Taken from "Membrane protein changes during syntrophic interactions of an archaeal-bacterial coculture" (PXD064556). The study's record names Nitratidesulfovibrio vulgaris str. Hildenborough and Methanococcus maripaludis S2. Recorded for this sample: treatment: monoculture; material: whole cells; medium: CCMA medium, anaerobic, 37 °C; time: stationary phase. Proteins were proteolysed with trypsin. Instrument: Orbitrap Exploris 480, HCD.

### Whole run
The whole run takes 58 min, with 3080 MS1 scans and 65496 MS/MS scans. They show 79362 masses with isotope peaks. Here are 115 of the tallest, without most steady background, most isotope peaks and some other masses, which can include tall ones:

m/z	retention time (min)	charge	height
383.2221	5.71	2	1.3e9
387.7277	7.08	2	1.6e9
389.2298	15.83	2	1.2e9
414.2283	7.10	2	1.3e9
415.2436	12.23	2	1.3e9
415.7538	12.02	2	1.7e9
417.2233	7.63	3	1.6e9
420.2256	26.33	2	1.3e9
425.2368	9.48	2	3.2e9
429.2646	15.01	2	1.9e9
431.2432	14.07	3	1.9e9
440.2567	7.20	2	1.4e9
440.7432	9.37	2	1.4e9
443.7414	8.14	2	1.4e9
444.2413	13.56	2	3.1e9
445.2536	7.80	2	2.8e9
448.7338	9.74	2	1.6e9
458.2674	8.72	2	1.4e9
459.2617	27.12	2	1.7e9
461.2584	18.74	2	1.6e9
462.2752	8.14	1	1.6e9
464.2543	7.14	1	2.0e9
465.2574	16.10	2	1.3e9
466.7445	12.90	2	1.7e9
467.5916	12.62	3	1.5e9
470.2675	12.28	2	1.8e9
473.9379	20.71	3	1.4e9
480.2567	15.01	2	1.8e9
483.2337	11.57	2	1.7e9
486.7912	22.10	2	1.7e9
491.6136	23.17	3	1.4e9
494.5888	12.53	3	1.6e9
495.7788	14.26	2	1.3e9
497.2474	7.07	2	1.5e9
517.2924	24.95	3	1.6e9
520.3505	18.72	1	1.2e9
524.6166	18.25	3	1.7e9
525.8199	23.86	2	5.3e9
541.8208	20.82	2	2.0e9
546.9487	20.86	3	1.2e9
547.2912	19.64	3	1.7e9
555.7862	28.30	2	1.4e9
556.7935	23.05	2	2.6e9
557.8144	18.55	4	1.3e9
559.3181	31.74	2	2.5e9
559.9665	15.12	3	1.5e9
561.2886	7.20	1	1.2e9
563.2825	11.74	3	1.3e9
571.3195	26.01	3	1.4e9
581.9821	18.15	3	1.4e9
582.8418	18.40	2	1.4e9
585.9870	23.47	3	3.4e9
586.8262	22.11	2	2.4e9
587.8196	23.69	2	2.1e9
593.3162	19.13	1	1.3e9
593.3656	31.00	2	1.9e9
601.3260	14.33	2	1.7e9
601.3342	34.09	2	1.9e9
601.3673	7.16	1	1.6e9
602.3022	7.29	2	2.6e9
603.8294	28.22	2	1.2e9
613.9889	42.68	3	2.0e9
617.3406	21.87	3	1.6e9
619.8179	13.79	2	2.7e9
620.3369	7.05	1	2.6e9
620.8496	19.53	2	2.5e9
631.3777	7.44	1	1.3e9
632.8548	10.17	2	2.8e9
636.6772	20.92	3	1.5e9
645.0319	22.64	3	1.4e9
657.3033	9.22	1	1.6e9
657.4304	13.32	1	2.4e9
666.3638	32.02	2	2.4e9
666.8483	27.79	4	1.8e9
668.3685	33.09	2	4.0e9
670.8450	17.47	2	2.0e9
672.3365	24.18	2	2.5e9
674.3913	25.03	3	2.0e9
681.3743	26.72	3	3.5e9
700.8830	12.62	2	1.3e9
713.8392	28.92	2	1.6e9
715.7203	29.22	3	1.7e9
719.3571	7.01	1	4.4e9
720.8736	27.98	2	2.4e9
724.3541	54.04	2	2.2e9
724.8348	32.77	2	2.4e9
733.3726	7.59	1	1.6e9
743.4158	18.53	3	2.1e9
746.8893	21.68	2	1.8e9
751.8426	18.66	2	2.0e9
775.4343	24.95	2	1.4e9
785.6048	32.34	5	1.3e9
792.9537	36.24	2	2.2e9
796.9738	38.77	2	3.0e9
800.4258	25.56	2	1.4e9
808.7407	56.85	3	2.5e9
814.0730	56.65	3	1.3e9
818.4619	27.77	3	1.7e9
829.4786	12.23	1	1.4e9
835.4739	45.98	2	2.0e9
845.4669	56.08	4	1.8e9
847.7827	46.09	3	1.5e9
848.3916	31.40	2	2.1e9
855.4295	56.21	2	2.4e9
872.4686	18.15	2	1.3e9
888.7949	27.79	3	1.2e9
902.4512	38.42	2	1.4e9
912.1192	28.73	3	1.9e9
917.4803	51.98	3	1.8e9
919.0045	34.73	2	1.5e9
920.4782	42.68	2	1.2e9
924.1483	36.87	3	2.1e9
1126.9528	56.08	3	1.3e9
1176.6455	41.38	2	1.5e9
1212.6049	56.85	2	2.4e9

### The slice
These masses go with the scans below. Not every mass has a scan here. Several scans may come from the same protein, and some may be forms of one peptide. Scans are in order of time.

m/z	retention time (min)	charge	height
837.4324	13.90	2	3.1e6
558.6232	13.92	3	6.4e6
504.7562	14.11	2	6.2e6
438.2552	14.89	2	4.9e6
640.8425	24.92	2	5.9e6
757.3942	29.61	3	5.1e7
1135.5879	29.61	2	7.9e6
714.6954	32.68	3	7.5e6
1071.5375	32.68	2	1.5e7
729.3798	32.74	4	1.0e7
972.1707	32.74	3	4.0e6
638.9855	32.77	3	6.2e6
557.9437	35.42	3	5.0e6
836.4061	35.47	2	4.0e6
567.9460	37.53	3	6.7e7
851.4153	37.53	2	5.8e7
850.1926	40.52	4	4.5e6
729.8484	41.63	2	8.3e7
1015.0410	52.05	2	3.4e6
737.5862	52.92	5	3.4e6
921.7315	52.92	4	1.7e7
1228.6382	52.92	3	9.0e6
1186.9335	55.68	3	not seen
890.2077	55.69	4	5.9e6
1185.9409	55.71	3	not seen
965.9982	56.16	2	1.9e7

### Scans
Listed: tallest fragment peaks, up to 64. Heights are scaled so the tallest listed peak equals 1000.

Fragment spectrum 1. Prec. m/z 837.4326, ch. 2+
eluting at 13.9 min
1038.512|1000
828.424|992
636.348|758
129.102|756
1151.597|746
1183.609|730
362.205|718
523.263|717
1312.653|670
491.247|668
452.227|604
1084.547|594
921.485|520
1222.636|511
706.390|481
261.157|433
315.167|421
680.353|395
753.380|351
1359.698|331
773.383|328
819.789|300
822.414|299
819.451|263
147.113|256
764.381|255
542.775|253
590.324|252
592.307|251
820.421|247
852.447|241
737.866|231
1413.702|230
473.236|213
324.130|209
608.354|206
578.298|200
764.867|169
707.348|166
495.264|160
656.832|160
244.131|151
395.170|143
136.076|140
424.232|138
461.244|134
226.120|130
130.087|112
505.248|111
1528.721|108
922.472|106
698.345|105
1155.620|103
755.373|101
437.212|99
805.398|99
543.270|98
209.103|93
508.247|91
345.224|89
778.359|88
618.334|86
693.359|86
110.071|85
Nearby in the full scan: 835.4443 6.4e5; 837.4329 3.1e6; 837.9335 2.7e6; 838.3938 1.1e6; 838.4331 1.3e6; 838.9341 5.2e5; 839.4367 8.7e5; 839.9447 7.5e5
Peptide: KADHAIGEVYVETNK
ID confidence: very high, 99%
Next best: none found
Protein: Arginine--tRNA ligase (argS, Q6LYG5)
Peak annotations:
* 1038.512 = y9
* 828.424 = precursor-H2O++
* 636.348 = b6
* 129.102 = y1-H2O
* 1151.597 = y10
* 1183.609 = b11
* 362.205 = y3
* 523.263 = b5
* 1312.653 = b12
* 491.247 = y4
* 452.227 = b4
* 1084.547 = b10
* 921.485 = b9
* 1222.636 = y11
* 261.157 = y2
* 315.167 = b3
* 680.353 = y12++
* 753.380 = y6
* 1359.698 = y12
* 773.383 = y14++
* 822.414 = b8
* 147.113 = y1
* 764.381 = b14++
* 542.775 = b10++
* 592.307 = b11++
* 852.447 = y7
* 737.866 = y13++
* 1413.702 = b13
* 473.236 = y4-H2O
* 324.130 = internal ADH
* 608.354 = a6
* 764.867 = y14-NH3++
* 656.832 = b12++
* 244.131 = y2-NH3
* 395.170 = internal ADHA
* 136.076 = Imm-Y
* 424.232 = a4
* 461.244 = b9++
* 130.087 = y1-NH3
* 505.248 = b5-H2O
* 1528.721 = y14-NH3
* 698.345 = b13-H2O++
* 1155.620 = a11
* 755.373 = b14-H2O++
* 437.212 = internal DHAI
* 209.103 = internal HA
* 618.334 = b6-H2O
* 110.071 = Imm-H

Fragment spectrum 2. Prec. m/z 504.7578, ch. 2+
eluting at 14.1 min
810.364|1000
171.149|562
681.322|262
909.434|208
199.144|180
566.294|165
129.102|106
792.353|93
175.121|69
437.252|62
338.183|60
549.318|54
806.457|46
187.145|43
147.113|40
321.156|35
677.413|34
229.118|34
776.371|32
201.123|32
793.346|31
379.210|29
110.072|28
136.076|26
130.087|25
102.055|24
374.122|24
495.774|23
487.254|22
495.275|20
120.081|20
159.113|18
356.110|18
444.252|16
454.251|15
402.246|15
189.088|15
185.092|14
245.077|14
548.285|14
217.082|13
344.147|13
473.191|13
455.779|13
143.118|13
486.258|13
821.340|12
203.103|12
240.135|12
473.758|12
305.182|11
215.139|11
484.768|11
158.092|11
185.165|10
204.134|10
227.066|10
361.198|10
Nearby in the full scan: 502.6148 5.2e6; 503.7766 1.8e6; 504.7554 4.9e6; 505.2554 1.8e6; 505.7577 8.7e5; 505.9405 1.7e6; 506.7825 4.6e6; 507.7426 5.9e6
Peptide: VVEDEVYR
ID confidence: very high, 99%
Next best: none found
Protein: Arginine--tRNA ligase (argS, Q6LYG5)
Peak annotations:
* 810.364 = y6
* 171.149 = a2
* 681.322 = y5
* 909.434 = y7
* 199.144 = b2
* 566.294 = y4
* 792.353 = y6-H2O
* 175.121 = y1
* 437.252 = y3
* 338.183 = y2
* 321.156 = y2-NH3
* 229.118 = internal VE
* 201.123 = internal VE-CO
* 793.346 = y6-NH3
* 136.076 = Imm-Y
* 102.055 = Imm-E
* 374.122 = internal EDE
* 356.110 = internal EDE-H2O
* 245.077 = internal ED
* 548.285 = y4-H2O
* 217.082 = internal ED-CO
* 344.147 = internal VED
* 473.191 = internal VEDE
* 158.092 = y1-NH3
* 227.066 = internal ED-H2O

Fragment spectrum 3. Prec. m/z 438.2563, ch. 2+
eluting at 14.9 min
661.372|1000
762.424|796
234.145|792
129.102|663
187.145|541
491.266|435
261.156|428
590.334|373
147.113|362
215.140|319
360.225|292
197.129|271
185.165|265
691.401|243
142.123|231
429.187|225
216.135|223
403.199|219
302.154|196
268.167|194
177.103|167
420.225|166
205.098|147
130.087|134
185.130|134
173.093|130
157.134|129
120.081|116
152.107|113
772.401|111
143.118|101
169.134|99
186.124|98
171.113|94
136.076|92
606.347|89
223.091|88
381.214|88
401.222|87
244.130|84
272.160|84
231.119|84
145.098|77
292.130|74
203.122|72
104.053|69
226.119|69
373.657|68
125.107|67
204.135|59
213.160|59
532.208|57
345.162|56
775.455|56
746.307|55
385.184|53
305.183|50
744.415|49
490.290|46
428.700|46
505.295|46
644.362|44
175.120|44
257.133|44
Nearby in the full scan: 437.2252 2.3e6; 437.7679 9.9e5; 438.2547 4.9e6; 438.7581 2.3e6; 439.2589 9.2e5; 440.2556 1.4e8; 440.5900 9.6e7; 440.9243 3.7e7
Peptide: LTAVMVNK
ID confidence: very high, 99%
Next best: none found
Protein: Arginine--tRNA ligase (argS, Q6LYG5)
Peak annotations:
* 661.372 = y6
* 762.424 = y7
* 129.102 = y1-H2O
* 187.145 = a2
* 491.266 = y4
* 261.156 = y2
* 590.334 = y5
* 147.113 = y1
* 215.140 = b2
* 360.225 = y3
* 197.129 = b2-H2O
* 403.199 = internal TAVM
* 302.154 = internal AVM
* 268.167 = b3-H2O
* 130.087 = y1-NH3
* 173.093 = internal TA
* 143.118 = internal AV-CO
* 171.113 = internal AV
* 401.222 = internal AVMV
* 244.130 = y2-NH3
* 272.160 = internal TAV
* 231.119 = internal VM
* 145.098 = internal TA-CO
* 203.122 = internal VM-CO
* 104.053 = Imm-M
* 345.162 = internal MVN
* 744.415 = y7-H2O

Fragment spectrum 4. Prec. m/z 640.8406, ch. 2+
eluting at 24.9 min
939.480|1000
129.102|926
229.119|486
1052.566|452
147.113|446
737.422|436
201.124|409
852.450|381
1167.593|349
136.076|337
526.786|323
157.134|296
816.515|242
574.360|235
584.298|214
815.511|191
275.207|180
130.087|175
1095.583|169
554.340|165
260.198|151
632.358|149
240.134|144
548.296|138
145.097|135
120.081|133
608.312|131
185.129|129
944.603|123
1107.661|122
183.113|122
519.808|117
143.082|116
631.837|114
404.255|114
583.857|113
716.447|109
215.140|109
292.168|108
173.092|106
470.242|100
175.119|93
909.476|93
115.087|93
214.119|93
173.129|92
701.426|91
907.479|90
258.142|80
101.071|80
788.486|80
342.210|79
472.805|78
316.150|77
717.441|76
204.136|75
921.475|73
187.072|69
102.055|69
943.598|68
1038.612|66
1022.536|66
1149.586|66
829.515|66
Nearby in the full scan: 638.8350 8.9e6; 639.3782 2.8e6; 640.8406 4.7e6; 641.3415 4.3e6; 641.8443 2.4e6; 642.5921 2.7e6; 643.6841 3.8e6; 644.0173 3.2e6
Peptide: LDLSDYGIEKK
ID confidence: low, 50%
Next best: LDLSDYGLEKK - low, 50%
The I/L forms fit the peaks equally well.
Protein: Arginine--tRNA ligase (argS, Q6LYG5)
Peak annotations, assuming the first:
* 939.480 = y8
* 129.102 = y1-H2O
* 229.119 = b2
* 1052.566 = y9
* 147.113 = y1
* 737.422 = y6
* 201.124 = a2
* 852.450 = y7
* 1167.593 = y10
* 136.076 = Imm-Y
* 526.786 = y9++
* 574.360 = y5
* 584.298 = y10++
* 275.207 = y2
* 130.087 = y1-NH3
* 631.837 = precursor-H2O++
* 404.255 = y3
* 470.242 = y8++
* 316.150 = internal DLS
* 921.475 = y8-H2O
* 102.055 = Imm-E
* 1149.586 = y10-H2O

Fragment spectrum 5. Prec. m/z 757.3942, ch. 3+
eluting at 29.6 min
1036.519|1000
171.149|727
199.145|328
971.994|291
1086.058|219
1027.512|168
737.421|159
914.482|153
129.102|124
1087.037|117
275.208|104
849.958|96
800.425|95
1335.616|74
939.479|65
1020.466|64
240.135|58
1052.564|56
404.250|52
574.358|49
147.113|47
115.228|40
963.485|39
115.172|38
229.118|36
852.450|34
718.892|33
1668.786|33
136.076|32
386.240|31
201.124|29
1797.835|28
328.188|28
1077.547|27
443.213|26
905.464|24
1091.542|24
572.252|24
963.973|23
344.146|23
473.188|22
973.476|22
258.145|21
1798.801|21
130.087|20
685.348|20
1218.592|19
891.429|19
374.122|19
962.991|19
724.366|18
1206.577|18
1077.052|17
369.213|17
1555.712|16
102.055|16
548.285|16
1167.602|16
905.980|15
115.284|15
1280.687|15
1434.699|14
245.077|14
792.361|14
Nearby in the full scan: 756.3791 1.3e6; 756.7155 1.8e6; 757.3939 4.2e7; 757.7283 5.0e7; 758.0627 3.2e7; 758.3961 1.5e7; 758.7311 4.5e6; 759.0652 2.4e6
Peptide: VVEDEVYRLDLSDYGIEKK
ID confidence: very high, 99%
Next best: none found
Protein: Arginine--tRNA ligase (argS, Q6LYG5)
Peak annotations:
* 1036.519 = y17++
* 171.149 = a2
* 199.145 = b2
* 971.994 = y16++
* 1086.058 = y18++
* 1027.512 = y17-H2O++
* 737.421 = y6
* 914.482 = y15++
* 129.102 = y1-H2O
* 275.208 = y2
* 849.958 = y14++
* 800.425 = y13++
* 939.479 = y8
* 240.135 = internal EK-H2O
* 1052.564 = y9
* 404.250 = y3
* 574.358 = y5
* 147.113 = y1
* 963.485 = y16-NH3++
* 229.118 = internal VE
* 852.450 = y7
* 718.892 = y12++
* 136.076 = Imm-Y
* 386.240 = y3-H2O
* 201.124 = internal LS
* 328.188 = b3
* 1077.547 = y18-H2O++ isotope
* 443.213 = b4
* 572.252 = b5
* 344.146 = internal VED
* 473.188 = internal VEDE
* 258.145 = internal EK
* 130.087 = y1-NH3
* 1218.592 = b10
* 374.122 = internal EDE
* 962.991 = y16-H2O++
* 724.366 = y18+++
* 1077.052 = y18-H2O++
* 369.213 = y6++
* 102.055 = Imm-E
* 548.285 = internal EVYR
* 1167.602 = y10
* 1280.687 = y11
* 245.077 = internal ED

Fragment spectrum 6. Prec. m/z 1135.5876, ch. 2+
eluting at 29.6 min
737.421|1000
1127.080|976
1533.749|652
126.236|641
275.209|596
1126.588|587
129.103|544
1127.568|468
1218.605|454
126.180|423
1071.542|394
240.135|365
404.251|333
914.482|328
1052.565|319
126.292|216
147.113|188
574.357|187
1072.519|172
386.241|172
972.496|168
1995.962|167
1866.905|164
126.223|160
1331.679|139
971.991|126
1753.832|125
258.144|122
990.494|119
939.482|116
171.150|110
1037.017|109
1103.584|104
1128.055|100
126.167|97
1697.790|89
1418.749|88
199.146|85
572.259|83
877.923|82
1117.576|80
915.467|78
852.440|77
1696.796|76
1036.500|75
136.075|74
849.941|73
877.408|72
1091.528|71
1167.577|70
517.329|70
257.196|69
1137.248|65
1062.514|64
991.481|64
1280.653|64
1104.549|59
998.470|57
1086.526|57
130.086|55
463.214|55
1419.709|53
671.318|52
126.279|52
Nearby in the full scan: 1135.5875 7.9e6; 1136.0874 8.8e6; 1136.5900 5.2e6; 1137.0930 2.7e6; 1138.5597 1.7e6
Same neutral mass as scan 5, in a different charge state and at about the same time. Shared peaks include scan 5's y7, y8, y9, y10, y14++, y15++, y16++ and y17++.
Peptide: VVEDEVYRLDLSDYGIEKK
ID confidence: very high, 99%
Next best: none found
Protein: Arginine--tRNA ligase (argS, Q6LYG5)
Peak annotations:
* 737.421 = y6
* 1127.080 = precursor-NH3++
* 1533.749 = b13
* 275.209 = y2
* 1126.588 = precursor-H2O++
* 129.103 = y1-H2O
* 1218.605 = b10
* 240.135 = internal EK-H2O
* 404.251 = y3
* 914.482 = y15++
* 1052.565 = y9
* 147.113 = y1
* 574.357 = y5
* 386.241 = y3-H2O
* 972.496 = b8-H2O
* 1995.962 = b17
* 1866.905 = b16
* 1331.679 = b11
* 971.991 = y16++
* 1753.832 = b15
* 258.144 = internal EK
* 990.494 = b8
* 939.482 = y8
* 171.150 = a2
* 1103.584 = b9
* 1697.790 = b14 isotope
* 1418.749 = y12-H2O
* 199.146 = b2
* 572.259 = b5
* 852.440 = y7
* 1696.796 = b14
* 1036.500 = y17++
* 136.075 = Imm-Y
* 849.941 = y14++
* 877.408 = b15++
* 1167.577 = y10
* 517.329 = y4
* 257.196 = y2-H2O
* 1062.514 = b18++
* 1280.653 = y11
* 998.470 = b17++
* 1086.526 = b9-NH3
* 130.086 = y1-NH3
* 671.318 = b6

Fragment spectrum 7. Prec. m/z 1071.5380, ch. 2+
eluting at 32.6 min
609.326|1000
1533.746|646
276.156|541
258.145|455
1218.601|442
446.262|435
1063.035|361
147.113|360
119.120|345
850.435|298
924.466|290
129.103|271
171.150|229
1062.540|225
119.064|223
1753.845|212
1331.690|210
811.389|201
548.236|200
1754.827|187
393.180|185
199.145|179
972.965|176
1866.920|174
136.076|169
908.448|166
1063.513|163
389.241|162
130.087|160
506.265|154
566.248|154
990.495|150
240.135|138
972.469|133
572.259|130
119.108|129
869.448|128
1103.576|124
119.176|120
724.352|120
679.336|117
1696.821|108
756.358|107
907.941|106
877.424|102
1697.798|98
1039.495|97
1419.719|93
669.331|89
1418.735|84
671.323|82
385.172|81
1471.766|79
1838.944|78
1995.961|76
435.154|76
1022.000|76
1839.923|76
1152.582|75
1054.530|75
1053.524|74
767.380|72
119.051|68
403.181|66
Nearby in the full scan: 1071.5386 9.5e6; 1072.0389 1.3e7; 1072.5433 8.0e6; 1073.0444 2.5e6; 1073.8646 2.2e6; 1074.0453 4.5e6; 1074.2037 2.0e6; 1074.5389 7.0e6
Against scan 6, the neutral mass is about 128.10 Da lighter. The peaks in common include scan 6's b11, b13, b14, b15, b15++, b16, b17 and y1. Shifted by that mass: that scan's y3 to 276.156 (y2 here), y5 to 446.262 (y4 here), y6 to 609.326 (y5 here), y7 to 724.352 (y6 here), y8 to 811.389 (y7 here).
Peptide: VVEDEVYRLDLSDYGIEK
ID confidence: very high, 99%
Next best: none found
Protein: Arginine--tRNA ligase (argS, Q6LYG5)
Peak annotations:
* 609.326 = y5
* 1533.746 = b13
* 276.156 = y2
* 258.145 = y2-H2O
* 1218.601 = b10
* 446.262 = y4
* 1063.035 = precursor-NH3++
* 147.113 = y1
* 850.435 = y14++
* 924.466 = y8
* 129.103 = y1-H2O
* 171.150 = a2
* 1062.540 = precursor-H2O++
* 1753.845 = b15
* 1331.690 = b11
* 811.389 = y7
* 199.145 = b2
* 972.965 = y16++ isotope
* 1866.920 = b16
* 136.076 = Imm-Y
* 908.448 = y15++ isotope
* 389.241 = y3
* 130.087 = y1-NH3
* 990.495 = b8
* 972.469 = y16++
* 572.259 = b5
* 1103.576 = b9
* 724.352 = y6
* 1696.821 = b14
* 907.941 = y15++
* 877.424 = b15++
* 1039.495 = y9
* 1418.735 = b12
* 671.323 = b6
* 1995.961 = b17
* 1022.000 = y17++
* 1152.582 = y10
* 767.380 = b13++

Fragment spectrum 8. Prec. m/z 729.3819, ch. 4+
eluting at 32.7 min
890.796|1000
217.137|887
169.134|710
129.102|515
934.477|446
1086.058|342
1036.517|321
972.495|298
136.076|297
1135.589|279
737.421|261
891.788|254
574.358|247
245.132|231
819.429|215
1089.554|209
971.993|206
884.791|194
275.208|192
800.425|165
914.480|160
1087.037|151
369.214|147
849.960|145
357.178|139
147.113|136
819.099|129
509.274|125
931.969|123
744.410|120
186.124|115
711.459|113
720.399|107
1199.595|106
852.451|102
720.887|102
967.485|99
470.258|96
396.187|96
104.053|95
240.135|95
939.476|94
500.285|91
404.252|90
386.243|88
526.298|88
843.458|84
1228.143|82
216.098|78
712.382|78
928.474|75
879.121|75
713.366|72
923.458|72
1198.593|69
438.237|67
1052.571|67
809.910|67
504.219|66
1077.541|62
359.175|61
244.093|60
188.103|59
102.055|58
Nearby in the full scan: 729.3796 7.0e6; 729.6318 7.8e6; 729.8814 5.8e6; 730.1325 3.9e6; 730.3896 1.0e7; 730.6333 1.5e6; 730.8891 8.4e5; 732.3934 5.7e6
Relative to scan 5, this peptide measures about 644.34 Da heavier. The peaks in common include that scan's y8, y9, y13++, y14++, y15++, y16++, y17++ and y18++.
Peptide: LMNTGKVVEDEVYRLDLSDYGIEKK
ID confidence: very high, 99%
Next best: none found
Protein: Arginine--tRNA ligase (argS, Q6LYG5)
Peak annotations:
* 890.796 = y23+++
* 217.137 = a2
* 129.102 = y1-H2O
* 934.477 = y24+++
* 1086.058 = y18++
* 1036.517 = y17++
* 972.495 = y16++ isotope
* 136.076 = Imm-Y
* 1135.589 = y19++
* 737.421 = y6
* 574.358 = y5
* 245.132 = b2
* 819.429 = y21+++ isotope
* 1089.554 = b19++
* 971.993 = y16++
* 275.208 = y2
* 800.425 = y13++
* 914.480 = y15++
* 369.214 = y6++
* 849.960 = y14++
* 147.113 = y1
* 819.099 = y21+++
* 931.969 = b16++
* 744.410 = b7
* 186.124 = internal GK
* 720.399 = y6-NH3
* 1199.595 = b21++
* 852.451 = y7
* 104.053 = Imm-M
* 939.476 = y8
* 404.252 = y3
* 386.243 = y3-H2O
* 1228.143 = y21++
* 216.098 = internal NT
* 1198.593 = b11-H2O
* 1052.571 = y9
* 1077.541 = y18-NH3++
* 359.175 = b3
* 188.103 = internal NT-CO
* 102.055 = Imm-E

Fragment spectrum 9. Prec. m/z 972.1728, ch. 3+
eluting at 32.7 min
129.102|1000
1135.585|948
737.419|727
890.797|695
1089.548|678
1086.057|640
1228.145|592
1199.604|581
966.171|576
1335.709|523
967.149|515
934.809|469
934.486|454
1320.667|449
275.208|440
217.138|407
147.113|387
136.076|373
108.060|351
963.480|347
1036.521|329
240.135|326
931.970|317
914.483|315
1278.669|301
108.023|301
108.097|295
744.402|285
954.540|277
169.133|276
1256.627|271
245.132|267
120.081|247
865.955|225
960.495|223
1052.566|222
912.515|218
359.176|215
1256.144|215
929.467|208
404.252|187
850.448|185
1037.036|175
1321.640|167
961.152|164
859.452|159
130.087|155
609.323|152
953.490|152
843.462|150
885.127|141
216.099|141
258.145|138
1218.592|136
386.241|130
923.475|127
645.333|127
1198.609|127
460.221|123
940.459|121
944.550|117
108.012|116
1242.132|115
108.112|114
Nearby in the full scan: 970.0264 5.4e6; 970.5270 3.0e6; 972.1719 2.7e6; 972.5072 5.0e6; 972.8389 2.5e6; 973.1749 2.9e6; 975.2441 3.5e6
The same neutral mass as scan 8, at another charge and at about the same time. Shared peaks include that scan's y6, y9, y15++, y17++, y18++, y19++, y21++ and y23+++.
Peptide: LMNTGKVVEDEVYRLDLSDYGIEKK
ID confidence: very high, 99%
Next best: none found
Protein: Arginine--tRNA ligase (argS, Q6LYG5)
Peak annotations:
* 129.102 = y1-H2O
* 1135.585 = y19++
* 737.419 = y6
* 890.797 = y23+++
* 1089.548 = b19++
* 1086.057 = y18++
* 1228.145 = y21++
* 1199.604 = b21++
* 966.171 = precursor-H2O+++
* 1335.709 = y23++
* 1320.667 = b23++
* 275.208 = y2
* 217.138 = a2
* 147.113 = y1
* 136.076 = Imm-Y
* 963.480 = y16-NH3++
* 1036.521 = y17++
* 240.135 = internal EK-H2O
* 931.970 = b16++
* 914.483 = y15++
* 1278.669 = y22++
* 744.402 = b7
* 245.132 = b2
* 865.955 = b15-NH3++
* 1052.566 = y9
* 359.176 = b3
* 1256.144 = b22++
* 404.252 = y3
* 130.087 = y1-NH3
* 843.462 = b8
* 216.099 = internal NT
* 258.145 = internal EK
* 386.241 = y3-H2O
* 923.475 = b16-NH3++
* 645.333 = b6
* 460.221 = b4

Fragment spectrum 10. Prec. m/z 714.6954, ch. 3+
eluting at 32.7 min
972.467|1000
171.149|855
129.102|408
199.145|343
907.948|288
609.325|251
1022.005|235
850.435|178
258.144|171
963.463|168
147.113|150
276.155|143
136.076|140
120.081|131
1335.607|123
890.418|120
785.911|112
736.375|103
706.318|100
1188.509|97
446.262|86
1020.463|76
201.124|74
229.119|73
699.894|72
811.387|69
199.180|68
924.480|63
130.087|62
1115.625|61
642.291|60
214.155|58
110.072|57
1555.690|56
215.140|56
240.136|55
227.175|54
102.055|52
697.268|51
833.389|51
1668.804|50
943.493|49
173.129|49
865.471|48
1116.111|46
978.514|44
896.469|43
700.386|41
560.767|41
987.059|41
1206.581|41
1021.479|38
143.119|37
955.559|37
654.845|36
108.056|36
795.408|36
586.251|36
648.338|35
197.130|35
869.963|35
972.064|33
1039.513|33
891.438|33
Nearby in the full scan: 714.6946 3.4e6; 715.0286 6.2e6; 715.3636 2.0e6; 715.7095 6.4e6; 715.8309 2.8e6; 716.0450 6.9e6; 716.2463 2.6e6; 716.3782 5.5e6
The same neutral mass as scan 7, at another charge and at about the same time. Recurring here: that scan's y4, y5, y7, y8, y14++, y15++, y16++ and y17++.
Peptide: VVEDEVYRLDLSDYGIEK
ID confidence: very high, 99%
Next best: none found
Protein: Arginine--tRNA ligase (argS, Q6LYG5)
Peak annotations:
* 972.467 = y16++
* 171.149 = a2
* 129.102 = y1-H2O
* 199.145 = b2
* 907.948 = y15++
* 609.325 = y5
* 1022.005 = y17++
* 850.435 = y14++
* 258.144 = y2-H2O
* 963.463 = y16-H2O++
* 147.113 = y1
* 276.155 = y2
* 136.076 = Imm-Y
* 785.911 = y13++
* 736.375 = y12++
* 446.262 = y4
* 201.124 = internal LS
* 229.119 = internal VE
* 811.387 = y7
* 924.480 = y8
* 130.087 = y1-NH3
* 102.055 = Imm-E
* 173.129 = internal LS-CO
* 1021.479 = y9-H2O
* 654.845 = y11++

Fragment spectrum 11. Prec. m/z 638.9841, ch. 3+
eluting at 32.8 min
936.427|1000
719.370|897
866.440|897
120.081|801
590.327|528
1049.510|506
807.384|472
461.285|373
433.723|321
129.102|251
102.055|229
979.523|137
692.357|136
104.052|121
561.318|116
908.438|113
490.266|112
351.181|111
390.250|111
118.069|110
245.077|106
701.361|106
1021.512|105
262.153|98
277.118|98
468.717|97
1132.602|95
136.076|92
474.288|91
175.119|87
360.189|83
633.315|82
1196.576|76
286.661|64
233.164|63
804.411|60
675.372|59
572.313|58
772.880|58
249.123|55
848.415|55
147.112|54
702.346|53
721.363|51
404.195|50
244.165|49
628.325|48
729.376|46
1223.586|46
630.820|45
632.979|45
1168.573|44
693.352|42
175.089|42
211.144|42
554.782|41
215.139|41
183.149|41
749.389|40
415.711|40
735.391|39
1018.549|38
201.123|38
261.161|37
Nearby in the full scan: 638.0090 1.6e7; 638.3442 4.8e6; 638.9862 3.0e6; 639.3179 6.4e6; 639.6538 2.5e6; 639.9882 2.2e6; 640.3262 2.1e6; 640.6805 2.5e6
Peptide: GRFISMDELFEEAKSR
ID confidence: very high, 99%
Next best: none found
Protein: Arginine--tRNA ligase (argS, Q6LYG5)
Peak annotations:
* 936.427 = b8
* 719.370 = y6
* 866.440 = y7
* 120.081 = Imm-F
* 590.327 = y5
* 1049.510 = b9
* 807.384 = b7
* 461.285 = y4
* 433.723 = y7++
* 102.055 = Imm-E
* 979.523 = y8
* 692.357 = b6
* 104.052 = Imm-M
* 561.318 = b5
* 908.438 = a8
* 490.266 = y8++
* 351.181 = y6-H2O++
* 390.250 = y3
* 245.077 = internal DE
* 701.361 = y6-H2O
* 1021.512 = a9
* 262.153 = y2
* 277.118 = internal FE
* 468.717 = b8++
* 474.288 = b4
* 175.119 = y1
* 360.189 = y6++
* 633.315 = precursor-NH3+++
* 1196.576 = b10
* 286.661 = y5-H2O++
* 233.164 = internal FI-CO
* 572.313 = y5-H2O
* 249.123 = internal FE-CO
* 702.346 = y6-NH3
* 404.195 = b7++
* 1223.586 = y10
* 632.979 = precursor-H2O+++
* 554.782 = y9++
* 201.123 = internal IS
* 261.161 = internal FI

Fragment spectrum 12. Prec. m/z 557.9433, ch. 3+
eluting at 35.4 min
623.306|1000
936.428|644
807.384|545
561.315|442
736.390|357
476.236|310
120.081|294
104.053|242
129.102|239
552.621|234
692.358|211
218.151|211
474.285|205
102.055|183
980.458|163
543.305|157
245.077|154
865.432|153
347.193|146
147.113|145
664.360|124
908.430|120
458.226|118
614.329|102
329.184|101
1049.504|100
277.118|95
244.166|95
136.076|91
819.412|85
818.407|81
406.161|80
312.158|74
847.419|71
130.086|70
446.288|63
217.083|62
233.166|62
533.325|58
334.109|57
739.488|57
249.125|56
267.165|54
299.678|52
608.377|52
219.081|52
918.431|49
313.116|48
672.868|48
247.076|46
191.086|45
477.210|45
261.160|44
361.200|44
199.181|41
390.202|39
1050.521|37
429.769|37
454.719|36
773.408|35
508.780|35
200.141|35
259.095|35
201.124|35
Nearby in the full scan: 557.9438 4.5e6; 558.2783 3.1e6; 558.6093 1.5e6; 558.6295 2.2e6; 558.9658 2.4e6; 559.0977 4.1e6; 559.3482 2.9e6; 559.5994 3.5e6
Relative to scan 11, the neutral mass is about 243.12 Da lighter. Shared peaks include that scan's b4, b5, b6, b7, b8 and b9. Shifted by that mass, divided by the ion's charge: scan 11's y6 to 476.236 (y4 here), y7 to 623.306 (y5 here), y7++ to 312.158 (y5++ here), y8 to 736.390 (y6 here), y10 to 980.458 (y8 here).
Peptide: GRFISMDELFEEAK
ID confidence: very high, 99%
Next best: none found
Protein: Arginine--tRNA ligase (argS, Q6LYG5)
Peak annotations:
* 623.306 = y5
* 936.428 = b8
* 807.384 = b7
* 561.315 = b5
* 736.390 = y6
* 476.236 = y4
* 120.081 = Imm-F
* 104.053 = Imm-M
* 129.102 = y1-H2O
* 692.358 = b6
* 218.151 = y2
* 474.285 = b4
* 102.055 = Imm-E
* 980.458 = y8
* 543.305 = b5-H2O
* 245.077 = internal DE
* 865.432 = y7
* 347.193 = y3
* 147.113 = y1
* 664.360 = a6
* 908.430 = a8
* 458.226 = y4-H2O
* 329.184 = y3-H2O
* 1049.504 = b9
* 277.118 = internal FE
* 406.161 = internal FEE
* 312.158 = y5++
* 847.419 = y7-H2O
* 130.086 = y1-NH3
* 446.288 = a4
* 217.083 = internal DE-CO
* 233.166 = internal FI-CO
* 334.109 = internal SMD
* 249.125 = internal FE-CO
* 219.081 = internal SM
* 247.076 = internal MD
* 191.086 = internal SM-CO
* 261.160 = internal FI
* 361.200 = b3
* 390.202 = internal ELF
* 200.141 = y2-H2O
* 259.095 = internal EE
* 201.124 = y2-NH3

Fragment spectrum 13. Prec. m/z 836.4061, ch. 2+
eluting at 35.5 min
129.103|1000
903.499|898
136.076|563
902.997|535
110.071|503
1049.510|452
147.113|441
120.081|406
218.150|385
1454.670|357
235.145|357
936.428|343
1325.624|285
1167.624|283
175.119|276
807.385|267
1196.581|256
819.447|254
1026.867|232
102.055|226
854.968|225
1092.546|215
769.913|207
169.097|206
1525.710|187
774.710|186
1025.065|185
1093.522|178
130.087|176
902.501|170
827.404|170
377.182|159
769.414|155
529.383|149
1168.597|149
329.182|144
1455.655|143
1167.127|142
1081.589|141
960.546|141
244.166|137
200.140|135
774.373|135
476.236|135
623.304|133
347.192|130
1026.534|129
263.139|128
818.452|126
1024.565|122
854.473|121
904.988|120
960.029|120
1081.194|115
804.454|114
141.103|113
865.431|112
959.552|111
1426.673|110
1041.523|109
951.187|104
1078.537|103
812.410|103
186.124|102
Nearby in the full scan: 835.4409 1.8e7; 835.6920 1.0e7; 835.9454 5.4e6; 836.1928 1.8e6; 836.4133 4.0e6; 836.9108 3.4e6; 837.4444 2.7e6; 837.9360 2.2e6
Same neutral mass as scan 12, in a different charge state and at about the same time. Shared peaks include scan 12's b8, b9, y1, y2, y3, y4, y5 and y7.
Peptide: GRFISMDELFEEAK
ID confidence: very high, 98%
Next best: none found
Protein: Arginine--tRNA ligase (argS, Q6LYG5)
Peak annotations:
* 129.103 = y1-H2O
* 1049.510 = b9
* 147.113 = y1
* 120.081 = Imm-F
* 218.150 = y2
* 1454.670 = b12
* 936.428 = b8
* 1325.624 = b11
* 807.385 = b7
* 1196.581 = b10
* 102.055 = Imm-E
* 1525.710 = b13
* 130.087 = y1-NH3
* 827.404 = precursor-H2O++
* 329.182 = y3-H2O
* 200.140 = y2-H2O
* 476.236 = y4
* 623.304 = y5
* 347.192 = y3
* 865.431 = y7
* 1426.673 = a12

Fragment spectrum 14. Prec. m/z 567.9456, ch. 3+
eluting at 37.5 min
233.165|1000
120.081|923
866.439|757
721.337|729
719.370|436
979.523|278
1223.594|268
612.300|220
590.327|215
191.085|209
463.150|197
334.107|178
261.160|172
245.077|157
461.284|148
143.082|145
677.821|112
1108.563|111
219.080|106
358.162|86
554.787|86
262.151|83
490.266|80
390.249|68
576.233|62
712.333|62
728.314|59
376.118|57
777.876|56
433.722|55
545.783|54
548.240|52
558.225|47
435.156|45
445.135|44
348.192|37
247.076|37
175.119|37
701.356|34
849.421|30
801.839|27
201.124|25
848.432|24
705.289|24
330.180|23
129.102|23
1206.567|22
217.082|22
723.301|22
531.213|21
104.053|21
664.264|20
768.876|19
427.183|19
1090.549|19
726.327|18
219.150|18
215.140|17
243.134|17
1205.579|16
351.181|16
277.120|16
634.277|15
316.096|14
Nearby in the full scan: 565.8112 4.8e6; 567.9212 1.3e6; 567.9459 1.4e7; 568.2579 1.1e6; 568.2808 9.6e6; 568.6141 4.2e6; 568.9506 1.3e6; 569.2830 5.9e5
Against scan 11, the neutral mass is about 213.12 Da lighter. Shared peaks include scan 11's y5, y6, y7, y7++, y8, y8++, y9++ and y10. Shifted by that mass: scan 11's b8 to 723.301 (b6 here).
Peptide: FISMDELFEEAKSR
ID confidence: very high, 99%
Next best: none found
Protein: Arginine--tRNA ligase (argS, Q6LYG5)
Peak annotations:
* 233.165 = a2
* 120.081 = Imm-F
* 866.439 = y7
* 721.337 = y12++
* 719.370 = y6
* 979.523 = y8
* 1223.594 = y10
* 612.300 = y10++
* 590.327 = y5
* 191.085 = internal SM-CO
* 463.150 = internal SMDE
* 334.107 = internal SMD
* 261.160 = b2
* 245.077 = internal DE
* 461.284 = y4
* 677.821 = y11++
* 1108.563 = y9
* 219.080 = internal SM
* 358.162 = internal DEL
* 554.787 = y9++
* 262.151 = y2
* 490.266 = y8++
* 390.249 = y3
* 712.333 = b12-NH3++
* 376.118 = internal MDE
* 777.876 = y13++
* 433.722 = y7++
* 545.783 = y9-H2O++
* 348.192 = b3
* 247.076 = internal MD
* 175.119 = y1
* 701.356 = y6-H2O
* 201.124 = internal IS
* 848.432 = y7-H2O
* 705.289 = b6-H2O
* 330.180 = b3-H2O
* 1206.567 = y10-NH3
* 217.082 = internal DE-CO
* 723.301 = b6
* 104.053 = Imm-M
* 768.876 = y13-H2O++
* 1090.549 = y9-H2O
* 215.140 = internal EL-CO
* 243.134 = internal EL
* 1205.579 = y10-H2O
* 351.181 = y6-H2O++
* 277.120 = internal FE
* 316.096 = internal SMD-H2O

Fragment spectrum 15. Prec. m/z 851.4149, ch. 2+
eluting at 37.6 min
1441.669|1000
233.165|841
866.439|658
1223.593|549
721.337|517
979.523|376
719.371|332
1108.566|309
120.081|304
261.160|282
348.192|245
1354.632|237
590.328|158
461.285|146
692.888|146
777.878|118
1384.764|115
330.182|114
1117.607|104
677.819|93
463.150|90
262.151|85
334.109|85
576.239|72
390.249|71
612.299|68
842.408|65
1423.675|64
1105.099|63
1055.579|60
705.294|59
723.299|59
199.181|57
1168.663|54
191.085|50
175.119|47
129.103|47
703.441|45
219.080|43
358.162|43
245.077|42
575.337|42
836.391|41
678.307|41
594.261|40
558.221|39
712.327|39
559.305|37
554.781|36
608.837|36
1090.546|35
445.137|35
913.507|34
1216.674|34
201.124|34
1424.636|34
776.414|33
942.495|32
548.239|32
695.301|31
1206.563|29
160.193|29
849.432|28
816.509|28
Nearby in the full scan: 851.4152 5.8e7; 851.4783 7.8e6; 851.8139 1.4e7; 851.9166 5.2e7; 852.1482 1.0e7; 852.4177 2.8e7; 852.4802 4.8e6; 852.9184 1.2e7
Same neutral mass as scan 14, at another charge and at about the same time. Recurring here: scan 14's y8, y9, y9++, y10, y10++, y11++, y12++ and y13++.
Peptide: FISMDELFEEAKSR
ID confidence: very high, 99%
Next best: none found
Protein: Arginine--tRNA ligase (argS, Q6LYG5)
Peak annotations:
* 1441.669 = y12
* 233.165 = a2
* 866.439 = y7
* 1223.593 = y10
* 721.337 = y12++
* 979.523 = y8
* 719.371 = y6
* 1108.566 = y9
* 120.081 = Imm-F
* 261.160 = b2
* 348.192 = b3
* 1354.632 = y11
* 590.328 = y5
* 461.285 = y4
* 777.878 = y13++
* 330.182 = b3-H2O
* 677.819 = y11++
* 463.150 = internal SMDE
* 262.151 = y2
* 334.109 = internal SMD
* 390.249 = y3
* 612.299 = y10++
* 842.408 = precursor-H2O++
* 705.294 = b6-H2O
* 723.299 = b6
* 191.085 = internal SM-CO
* 175.119 = y1
* 219.080 = internal SM
* 358.162 = internal DEL
* 245.077 = internal DE
* 836.391 = b7
* 594.261 = b5
* 712.327 = b12-NH3++
* 554.781 = y9++
* 1090.546 = y9-H2O
* 201.124 = internal IS
* 1424.636 = y12-NH3
* 1206.563 = y10-NH3
Apparently also in the isolation window: LLNSDALKAEIPAVGEDIKVMGLR (3+), giving y5 575.337, y7 816.509, b10 1055.579, y10 1117.607, b11 1168.663, y11 1216.674, y13 1384.764

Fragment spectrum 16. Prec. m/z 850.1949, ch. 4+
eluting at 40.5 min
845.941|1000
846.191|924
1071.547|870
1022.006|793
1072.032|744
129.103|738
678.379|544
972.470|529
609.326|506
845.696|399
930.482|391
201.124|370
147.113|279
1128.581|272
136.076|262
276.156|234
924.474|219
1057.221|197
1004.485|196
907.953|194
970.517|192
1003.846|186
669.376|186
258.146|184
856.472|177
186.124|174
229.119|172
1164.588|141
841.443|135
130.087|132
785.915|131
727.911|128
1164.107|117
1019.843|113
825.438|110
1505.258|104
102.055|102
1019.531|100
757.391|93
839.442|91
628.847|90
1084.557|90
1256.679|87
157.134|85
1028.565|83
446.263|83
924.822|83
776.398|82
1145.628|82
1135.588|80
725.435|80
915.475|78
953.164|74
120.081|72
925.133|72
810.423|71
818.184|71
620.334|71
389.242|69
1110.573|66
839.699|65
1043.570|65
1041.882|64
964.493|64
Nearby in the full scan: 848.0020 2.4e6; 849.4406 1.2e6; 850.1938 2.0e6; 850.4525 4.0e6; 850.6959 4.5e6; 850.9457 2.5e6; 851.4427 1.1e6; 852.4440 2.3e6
Compared with scan 10, this peptide measures about 1255.69 Da heavier. Recurring here: that scan's y2, y4, y5, y8, y13++, y15++, y16++ and y17++.
Peptide: EVINRLMNTGKVVEDEVYRLDLSDYGIEK
ID confidence: very high, 99%
Next best: none found
Protein: Arginine--tRNA ligase (argS, Q6LYG5)
Peak annotations:
* 845.941 = precursor-NH3++++
* 846.191 = precursor-NH3++++ isotope
* 1022.006 = y17++
* 129.103 = y1-H2O
* 678.379 = b12++
* 972.470 = y16++
* 609.326 = y5
* 845.696 = precursor-H2O++++
* 930.482 = b24+++
* 201.124 = a2
* 147.113 = y1
* 1128.581 = b10
* 136.076 = Imm-Y
* 276.156 = y2
* 924.474 = y8
* 1057.221 = y27+++
* 907.953 = y15++
* 970.517 = b8
* 1003.846 = b26+++
* 669.376 = b12-H2O++
* 258.146 = y2-H2O
* 856.472 = b7
* 186.124 = internal GK
* 229.119 = b2
* 841.443 = b15-NH3++
* 130.087 = y1-NH3
* 785.915 = y13++
* 727.911 = b13++
* 1164.107 = y20++
* 825.438 = b21+++
* 1505.258 = b26++
* 102.055 = a1
* 1019.531 = y26+++
* 757.391 = y19+++
* 839.442 = b7-NH3
* 628.847 = b11++
* 1084.557 = b28+++
* 1256.679 = b11
* 446.263 = y4
* 776.398 = y20+++
* 1135.588 = y19++
* 725.435 = b6
* 620.334 = b11-NH3++
* 389.242 = y3
* 1110.573 = b10-H2O

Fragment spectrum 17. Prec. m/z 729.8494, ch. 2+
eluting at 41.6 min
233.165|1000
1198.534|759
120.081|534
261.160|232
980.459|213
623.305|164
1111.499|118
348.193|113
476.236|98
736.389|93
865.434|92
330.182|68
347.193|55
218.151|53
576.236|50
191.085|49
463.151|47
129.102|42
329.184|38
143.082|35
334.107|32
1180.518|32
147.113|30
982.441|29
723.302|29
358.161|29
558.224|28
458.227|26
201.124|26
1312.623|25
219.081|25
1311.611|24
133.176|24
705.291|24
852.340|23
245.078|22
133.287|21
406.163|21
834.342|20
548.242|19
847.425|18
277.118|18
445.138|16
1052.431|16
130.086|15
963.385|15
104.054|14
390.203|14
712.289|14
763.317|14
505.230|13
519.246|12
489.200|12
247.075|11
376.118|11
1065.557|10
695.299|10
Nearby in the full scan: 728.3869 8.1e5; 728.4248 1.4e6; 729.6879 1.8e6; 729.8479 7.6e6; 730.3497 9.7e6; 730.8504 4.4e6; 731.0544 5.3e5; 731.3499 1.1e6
Compared with scan 13, this peptide measures about 213.11 Da lighter. Shared peaks include that scan's y1, y2, y3, y4, y5 and y7. Moved by the same mass: that scan's b8 to 723.302 (b6 here).
Peptide: FISMDELFEEAK
ID confidence: very high, 99%
Next best: none found
Protein: Arginine--tRNA ligase (argS, Q6LYG5)
Peak annotations:
* 233.165 = a2
* 1198.534 = y10
* 120.081 = Imm-F
* 261.160 = b2
* 980.459 = y8
* 623.305 = y5
* 1111.499 = y9
* 348.193 = b3
* 476.236 = y4
* 736.389 = y6
* 865.434 = y7
* 330.182 = b3-H2O
* 347.193 = y3
* 218.151 = y2
* 191.085 = internal SM-CO
* 463.151 = internal SMDE
* 129.102 = y1-H2O
* 329.184 = y3-H2O
* 334.107 = internal SMD
* 1180.518 = y10-H2O
* 147.113 = y1
* 723.302 = b6
* 358.161 = internal DEL
* 458.227 = y4-H2O
* 201.124 = y2-NH3
* 1312.623 = y11 isotope
* 219.081 = internal SM
* 1311.611 = y11
* 705.291 = b6-H2O
* 245.078 = internal DE
* 406.163 = internal FEE
* 847.425 = y7-H2O
* 277.118 = internal FE
* 130.086 = y1-NH3
* 104.054 = Imm-M
* 390.203 = internal ELF
* 505.230 = internal DELF
* 519.246 = internal ELFE
* 489.200 = internal MDEL
* 247.075 = internal MD
* 376.118 = internal MDE

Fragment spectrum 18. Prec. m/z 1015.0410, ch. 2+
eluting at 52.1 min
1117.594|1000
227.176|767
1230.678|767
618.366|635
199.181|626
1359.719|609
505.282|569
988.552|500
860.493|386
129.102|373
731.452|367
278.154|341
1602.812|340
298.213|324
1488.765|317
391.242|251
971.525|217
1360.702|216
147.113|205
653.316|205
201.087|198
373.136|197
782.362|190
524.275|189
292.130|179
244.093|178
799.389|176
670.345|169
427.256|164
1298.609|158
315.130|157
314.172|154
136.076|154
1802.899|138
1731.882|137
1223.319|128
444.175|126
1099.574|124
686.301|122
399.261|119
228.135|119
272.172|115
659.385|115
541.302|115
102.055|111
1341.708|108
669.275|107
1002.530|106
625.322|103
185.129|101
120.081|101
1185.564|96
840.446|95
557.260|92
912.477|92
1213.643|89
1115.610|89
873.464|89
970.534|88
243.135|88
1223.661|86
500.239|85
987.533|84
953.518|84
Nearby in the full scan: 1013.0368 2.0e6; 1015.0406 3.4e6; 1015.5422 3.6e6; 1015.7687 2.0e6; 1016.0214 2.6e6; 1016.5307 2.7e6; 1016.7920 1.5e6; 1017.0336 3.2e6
Peptide: LLAENEELEQEILNLMK
ID confidence: high, 90%
Next best: none found
Protein: Arginine--tRNA ligase (argS, Q6LYG5)
Peak annotations:
* 1117.594 = y9
* 227.176 = b2
* 1230.678 = y10
* 618.366 = y5
* 199.181 = a2
* 1359.719 = y11
* 505.282 = y4
* 988.552 = y8
* 860.493 = y7
* 129.102 = y1-H2O
* 731.452 = y6
* 278.154 = y2
* 1602.812 = y13
* 298.213 = b3
* 1488.765 = y12
* 391.242 = y3
* 971.525 = y8-NH3
* 147.113 = y1
* 653.316 = b6-NH3
* 201.087 = internal AE
* 373.136 = internal ENE
* 782.362 = b7-NH3
* 524.275 = b5-NH3
* 244.093 = internal EN
* 799.389 = b7
* 670.345 = b6
* 427.256 = b4
* 1298.609 = b11
* 315.130 = internal AEN
* 314.172 = internal LAE
* 1802.899 = y15
* 444.175 = internal AENE
* 399.261 = a4
* 228.135 = internal LN
* 541.302 = b5
* 102.055 = Imm-E
* 1341.708 = y11-H2O
* 185.129 = internal LA
* 912.477 = b8
* 1213.643 = y10-NH3
* 970.534 = y8-H2O
* 243.135 = internal EL
* 500.239 = internal ELEQ

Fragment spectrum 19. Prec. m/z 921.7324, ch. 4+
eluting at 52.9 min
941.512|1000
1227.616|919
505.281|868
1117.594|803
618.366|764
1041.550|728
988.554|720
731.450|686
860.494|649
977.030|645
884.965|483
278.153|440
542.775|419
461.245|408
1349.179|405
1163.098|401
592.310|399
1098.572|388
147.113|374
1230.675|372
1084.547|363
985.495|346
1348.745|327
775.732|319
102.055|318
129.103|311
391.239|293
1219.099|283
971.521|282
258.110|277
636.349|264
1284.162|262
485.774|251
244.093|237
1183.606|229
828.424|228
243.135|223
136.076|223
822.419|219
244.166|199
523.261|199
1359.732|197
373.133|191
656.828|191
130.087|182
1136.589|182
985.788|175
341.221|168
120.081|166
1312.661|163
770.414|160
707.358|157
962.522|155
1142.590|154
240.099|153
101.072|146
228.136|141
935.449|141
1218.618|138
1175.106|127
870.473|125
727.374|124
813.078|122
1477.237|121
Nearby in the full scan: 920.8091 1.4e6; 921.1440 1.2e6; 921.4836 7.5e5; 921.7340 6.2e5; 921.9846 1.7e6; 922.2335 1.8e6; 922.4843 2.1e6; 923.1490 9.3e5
Against scan 18, the neutral mass is about 1654.83 Da heavier. Shared peaks include scan 18's y4, y5, y6, y7, y8, y9, y10 and y11.
Peptide: KADHAIGEVYVETNKLLAENEELEQEILNLMK
ID confidence: very high, 99%
Next best: none found
Protein: Arginine--tRNA ligase (argS, Q6LYG5)
Peak annotations:
* 941.512 = b17++
* 1227.616 = b22++
* 505.281 = y4
* 1117.594 = y9
* 618.366 = y5
* 1041.550 = b19++
* 988.554 = y8
* 731.450 = y6
* 860.494 = y7
* 977.030 = b18++
* 884.965 = b16++
* 278.153 = y2
* 542.775 = b10++
* 461.245 = b9++
* 1163.098 = b21++
* 592.310 = b11++
* 1098.572 = b20++
* 147.113 = y1
* 1230.675 = y10
* 1084.547 = b10
* 775.732 = b21+++
* 102.055 = Imm-E
* 129.103 = y1-H2O
* 391.239 = y3
* 1219.099 = b22-NH3++
* 971.521 = y8-NH3
* 258.110 = internal EQ
* 636.349 = b6
* 1284.162 = b23++
* 485.774 = y8-H2O++
* 244.093 = internal EN
* 1183.606 = b11
* 828.424 = b15++
* 243.135 = internal EL
* 136.076 = Imm-Y
* 822.419 = b8
* 523.261 = b5
* 1359.732 = y11
* 656.828 = b12++
* 130.087 = y1-NH3
* 341.221 = internal ILN
* 1312.661 = b12
* 707.358 = b13++
* 240.099 = internal EQ-H2O
* 101.072 = Imm-Q
* 228.136 = internal LN
* 1218.618 = b22-H2O++
* 1477.237 = b26++

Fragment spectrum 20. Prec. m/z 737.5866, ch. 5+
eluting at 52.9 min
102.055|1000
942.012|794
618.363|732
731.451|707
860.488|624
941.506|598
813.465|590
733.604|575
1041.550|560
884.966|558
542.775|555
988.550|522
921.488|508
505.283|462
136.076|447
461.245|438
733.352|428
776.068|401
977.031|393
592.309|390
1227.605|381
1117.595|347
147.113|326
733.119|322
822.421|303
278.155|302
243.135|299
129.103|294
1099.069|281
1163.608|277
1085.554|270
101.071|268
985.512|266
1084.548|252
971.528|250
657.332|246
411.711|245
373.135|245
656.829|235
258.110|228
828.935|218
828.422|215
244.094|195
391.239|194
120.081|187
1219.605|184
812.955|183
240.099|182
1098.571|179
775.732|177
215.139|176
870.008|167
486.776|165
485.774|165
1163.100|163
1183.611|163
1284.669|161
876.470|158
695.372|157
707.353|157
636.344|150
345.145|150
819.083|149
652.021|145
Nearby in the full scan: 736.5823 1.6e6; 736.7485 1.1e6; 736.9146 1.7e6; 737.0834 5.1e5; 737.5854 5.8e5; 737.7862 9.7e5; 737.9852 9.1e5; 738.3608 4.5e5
Same neutral mass as scan 19, at another charge and at about the same time. The peaks in common include that scan's y2, y3, y4, y5, y6, y7, y8 and y9.
Peptide: KADHAIGEVYVETNKLLAENEELEQEILNLMK
ID confidence: very high, 99%
Next best: none found
Protein: Arginine--tRNA ligase (argS, Q6LYG5)
Peak annotations:
* 102.055 = Imm-E
* 942.012 = b17++ isotope
* 618.363 = y5
* 731.451 = y6
* 860.488 = y7
* 941.506 = b17++
* 1041.550 = b19++
* 884.966 = b16++
* 542.775 = b10++
* 988.550 = y8
* 921.488 = b9
* 505.283 = y4
* 136.076 = Imm-Y
* 461.245 = b9++
* 776.068 = b21+++ isotope
* 977.031 = b18++
* 592.309 = b11++
* 1227.605 = b22++
* 1117.595 = y9
* 147.113 = y1
* 822.421 = b8
* 278.155 = y2
* 243.135 = internal EL
* 129.103 = y1-H2O
* 1099.069 = b20++ isotope
* 1163.608 = b21++ isotope
* 1085.554 = b10 isotope
* 101.071 = Imm-Q
* 1084.548 = b10
* 971.528 = y8-NH3
* 657.332 = b12++ isotope
* 411.711 = b8++
* 373.135 = internal ENE
* 656.829 = b12++
* 258.110 = internal EQ
* 828.422 = b15++
* 244.094 = internal EN
* 391.239 = y3
* 240.099 = internal EQ-H2O
* 1098.571 = b20++
* 775.732 = b21+++
* 215.139 = internal EL-CO
* 485.774 = y8-H2O++
* 1163.100 = b21++
* 1183.611 = b11
* 707.353 = b13++
* 636.344 = b6

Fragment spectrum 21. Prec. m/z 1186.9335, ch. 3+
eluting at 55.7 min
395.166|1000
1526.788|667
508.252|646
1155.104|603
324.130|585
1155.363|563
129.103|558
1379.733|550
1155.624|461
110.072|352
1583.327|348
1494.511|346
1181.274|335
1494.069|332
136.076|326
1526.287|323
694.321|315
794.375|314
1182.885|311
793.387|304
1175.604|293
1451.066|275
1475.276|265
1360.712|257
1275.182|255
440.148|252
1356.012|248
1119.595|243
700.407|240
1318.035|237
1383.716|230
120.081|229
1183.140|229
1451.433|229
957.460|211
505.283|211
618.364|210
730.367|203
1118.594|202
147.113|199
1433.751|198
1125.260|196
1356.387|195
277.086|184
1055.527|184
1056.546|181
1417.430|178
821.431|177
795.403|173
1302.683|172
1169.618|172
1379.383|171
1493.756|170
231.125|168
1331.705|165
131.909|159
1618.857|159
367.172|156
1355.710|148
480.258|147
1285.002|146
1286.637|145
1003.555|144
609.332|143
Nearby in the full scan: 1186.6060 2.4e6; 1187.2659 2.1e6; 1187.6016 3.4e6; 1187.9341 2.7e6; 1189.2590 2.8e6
Peptide: ADHAIGEVYVETNKLLAENEELEQ(deam)EILNLMK with an M+2 precursor
ID confidence: high, 85%
Next best: another sequence or form - very low, 15%
Protein: Arginine--tRNA ligase (argS, Q6LYG5)
Peak annotations:
* 395.166 = b4
* 508.252 = b5
* 324.130 = b3
* 129.103 = y1-H2O
* 110.072 = Imm-H
* 136.076 = Imm-Y
* 694.321 = b7
* 793.387 = b8
* 1360.712 = y11
* 1119.595 = y9 isotope
* 505.283 = y4
* 618.364 = y5
* 1118.594 = y9
* 147.113 = y1
* 1055.527 = b10
* 367.172 = a4
* 480.258 = a5

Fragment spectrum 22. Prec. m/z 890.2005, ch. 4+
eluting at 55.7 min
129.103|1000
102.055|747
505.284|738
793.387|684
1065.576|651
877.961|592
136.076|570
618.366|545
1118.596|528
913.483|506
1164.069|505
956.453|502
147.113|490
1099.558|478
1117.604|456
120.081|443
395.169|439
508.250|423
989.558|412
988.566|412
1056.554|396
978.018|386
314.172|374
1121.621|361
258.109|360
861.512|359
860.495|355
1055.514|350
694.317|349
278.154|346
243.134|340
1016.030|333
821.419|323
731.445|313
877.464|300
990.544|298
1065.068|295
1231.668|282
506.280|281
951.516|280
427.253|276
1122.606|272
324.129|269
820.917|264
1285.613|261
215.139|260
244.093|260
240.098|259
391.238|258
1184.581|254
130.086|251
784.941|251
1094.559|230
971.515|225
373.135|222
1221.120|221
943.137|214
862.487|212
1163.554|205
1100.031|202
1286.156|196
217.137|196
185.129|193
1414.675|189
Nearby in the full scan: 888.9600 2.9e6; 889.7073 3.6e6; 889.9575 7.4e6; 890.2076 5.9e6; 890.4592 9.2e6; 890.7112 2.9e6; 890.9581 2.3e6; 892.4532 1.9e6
Peptide: ADHAIGEVYVETNKLLAEN(deam)EELEQEILNLMK with an M+1 precursor
ID confidence: low, 50%
Next best: ADHAIGEVYVETN(deam)KLLAENEELEQEILNLMK with an M+1 precursor - very low, 30%; ADHAIGEVYVETNKLLAENEELEQEILNLMK with an M+2 precursor - very low, 5%; another sequence or form - very low, 15%
Deamidation and a 13C precursor both add about 1 Da.
Protein: Arginine--tRNA ligase (argS, Q6LYG5)
Peak annotations, assuming the first:
* 129.103 = y1-H2O
* 102.055 = Imm-E
* 505.284 = y4
* 793.387 = b8
* 877.961 = b16++ isotope
* 136.076 = Imm-Y
* 618.366 = y5
* 1164.069 = b21++
* 956.453 = b9
* 147.113 = y1
* 1117.604 = y9
* 395.169 = b4
* 508.250 = b5
* 988.566 = y8
* 314.172 = internal LAE
* 258.109 = internal EQ
* 860.495 = y7
* 1055.514 = b10
* 694.317 = b7
* 278.154 = y2
* 243.134 = internal EL
* 821.419 = b15++ isotope
* 731.445 = y6
* 877.464 = b16++
* 427.253 = internal LLAE
* 324.129 = b3
* 820.917 = b15++
* 1285.613 = b12
* 215.139 = internal EL-CO
* 240.098 = internal EQ-H2O
* 391.238 = y3
* 1184.581 = b11
* 130.086 = y1-NH3
* 971.515 = y8-NH3
* 185.129 = internal AI

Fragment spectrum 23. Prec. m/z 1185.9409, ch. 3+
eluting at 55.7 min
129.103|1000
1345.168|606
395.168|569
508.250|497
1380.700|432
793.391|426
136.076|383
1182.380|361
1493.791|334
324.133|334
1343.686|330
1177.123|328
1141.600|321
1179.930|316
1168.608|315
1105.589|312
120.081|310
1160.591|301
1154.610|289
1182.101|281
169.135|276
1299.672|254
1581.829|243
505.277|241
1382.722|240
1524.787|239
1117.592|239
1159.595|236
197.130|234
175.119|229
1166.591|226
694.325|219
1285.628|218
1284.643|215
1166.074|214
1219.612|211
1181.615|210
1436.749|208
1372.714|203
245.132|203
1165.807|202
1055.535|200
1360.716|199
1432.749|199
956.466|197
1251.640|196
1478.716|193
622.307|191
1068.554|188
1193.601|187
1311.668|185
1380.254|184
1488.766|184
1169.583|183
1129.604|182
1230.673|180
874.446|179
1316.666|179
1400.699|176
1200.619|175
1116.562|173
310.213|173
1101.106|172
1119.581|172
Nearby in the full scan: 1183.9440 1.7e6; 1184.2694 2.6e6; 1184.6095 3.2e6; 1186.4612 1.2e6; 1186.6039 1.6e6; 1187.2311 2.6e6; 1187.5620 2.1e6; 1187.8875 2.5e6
Compared with scan 20, this peptide measures about 128.10 Da lighter. Shared peaks include that scan's y4 and y9. Shifted by that mass: scan 20's b6 to 508.250 (b5 here), b8 to 694.325 (b7 here), b9 to 793.391 (b8 here), b10 to 956.466 (b9 here), b11 to 1055.535 (b10 here).
Peptide: ADHAIGEVYVETNKLLAENEELEQEILNLMK
ID confidence: high, 90%
Next best: none found
Protein: Arginine--tRNA ligase (argS, Q6LYG5)
Peak annotations:
* 129.103 = y1-H2O
* 395.168 = b4
* 508.250 = b5
* 793.391 = b8
* 136.076 = Imm-Y
* 324.133 = b3
* 1179.930 = precursor-H2O+++
* 505.277 = y4
* 1524.787 = y26++
* 1117.592 = y9
* 694.325 = b7
* 1285.628 = b12
* 1284.643 = b23++
* 1055.535 = b10
* 956.466 = b9
* 1488.766 = y12
* 1230.673 = y10

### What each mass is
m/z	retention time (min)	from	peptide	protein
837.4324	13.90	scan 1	KADHAIGEVYVETNK	argS
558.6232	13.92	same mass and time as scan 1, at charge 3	KADHAIGEVYVETNK	argS
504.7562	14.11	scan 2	VVEDEVYR	argS
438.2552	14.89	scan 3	LTAVMVNK	argS
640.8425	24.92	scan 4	LDLSDYGIEKK (I or L uncertain)	argS
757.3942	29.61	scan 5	VVEDEVYRLDLSDYGIEKK	argS
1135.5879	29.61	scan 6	VVEDEVYRLDLSDYGIEKK	argS
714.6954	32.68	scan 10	VVEDEVYRLDLSDYGIEK	argS
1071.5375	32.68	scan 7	VVEDEVYRLDLSDYGIEK	argS
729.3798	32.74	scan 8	LMNTGKVVEDEVYRLDLSDYGIEKK	argS
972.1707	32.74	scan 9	LMNTGKVVEDEVYRLDLSDYGIEKK	argS
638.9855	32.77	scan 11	GRFISMDELFEEAKSR	argS
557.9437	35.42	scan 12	GRFISMDELFEEAK	argS
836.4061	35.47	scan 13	GRFISMDELFEEAK	argS
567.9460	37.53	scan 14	FISMDELFEEAKSR	argS
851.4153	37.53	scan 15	FISMDELFEEAKSR	argS
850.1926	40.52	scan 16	EVINRLMNTGKVVEDEVYRLDLSDYGIEK	argS
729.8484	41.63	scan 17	FISMDELFEEAK	argS
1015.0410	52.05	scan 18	LLAENEELEQEILNLMK	argS
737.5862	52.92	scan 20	KADHAIGEVYVETNKLLAENEELEQEILNLMK	argS
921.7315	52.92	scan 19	KADHAIGEVYVETNKLLAENEELEQEILNLMK	argS
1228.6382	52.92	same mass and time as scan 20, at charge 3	KADHAIGEVYVETNKLLAENEELEQEILNLMK	argS
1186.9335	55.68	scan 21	ADHAIGEVYVETNKLLAENEELEQ(deam)EILNLMK with an M+2 precursor	argS
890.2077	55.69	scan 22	ADHAIGEVYVETNKLLAEN(deam)EELEQEILNLMK with an M+1 precursor (uncertain)	argS
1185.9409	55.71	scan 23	ADHAIGEVYVETNKLLAENEELEQEILNLMK	argS
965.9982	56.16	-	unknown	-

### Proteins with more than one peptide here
- Scans 1, 2, 3, 4, 5, 6, 7, 8, 9, 10, 11, 12, 13, 14, 15, 16, 17, 18, 19, 20, 21, 22 and 23: 15 peptides of Arginine--tRNA ligase (argS, Q6LYG5). These scans cover residues 182-213, 270-299, 339-346 and 376-391 of its 566 residues.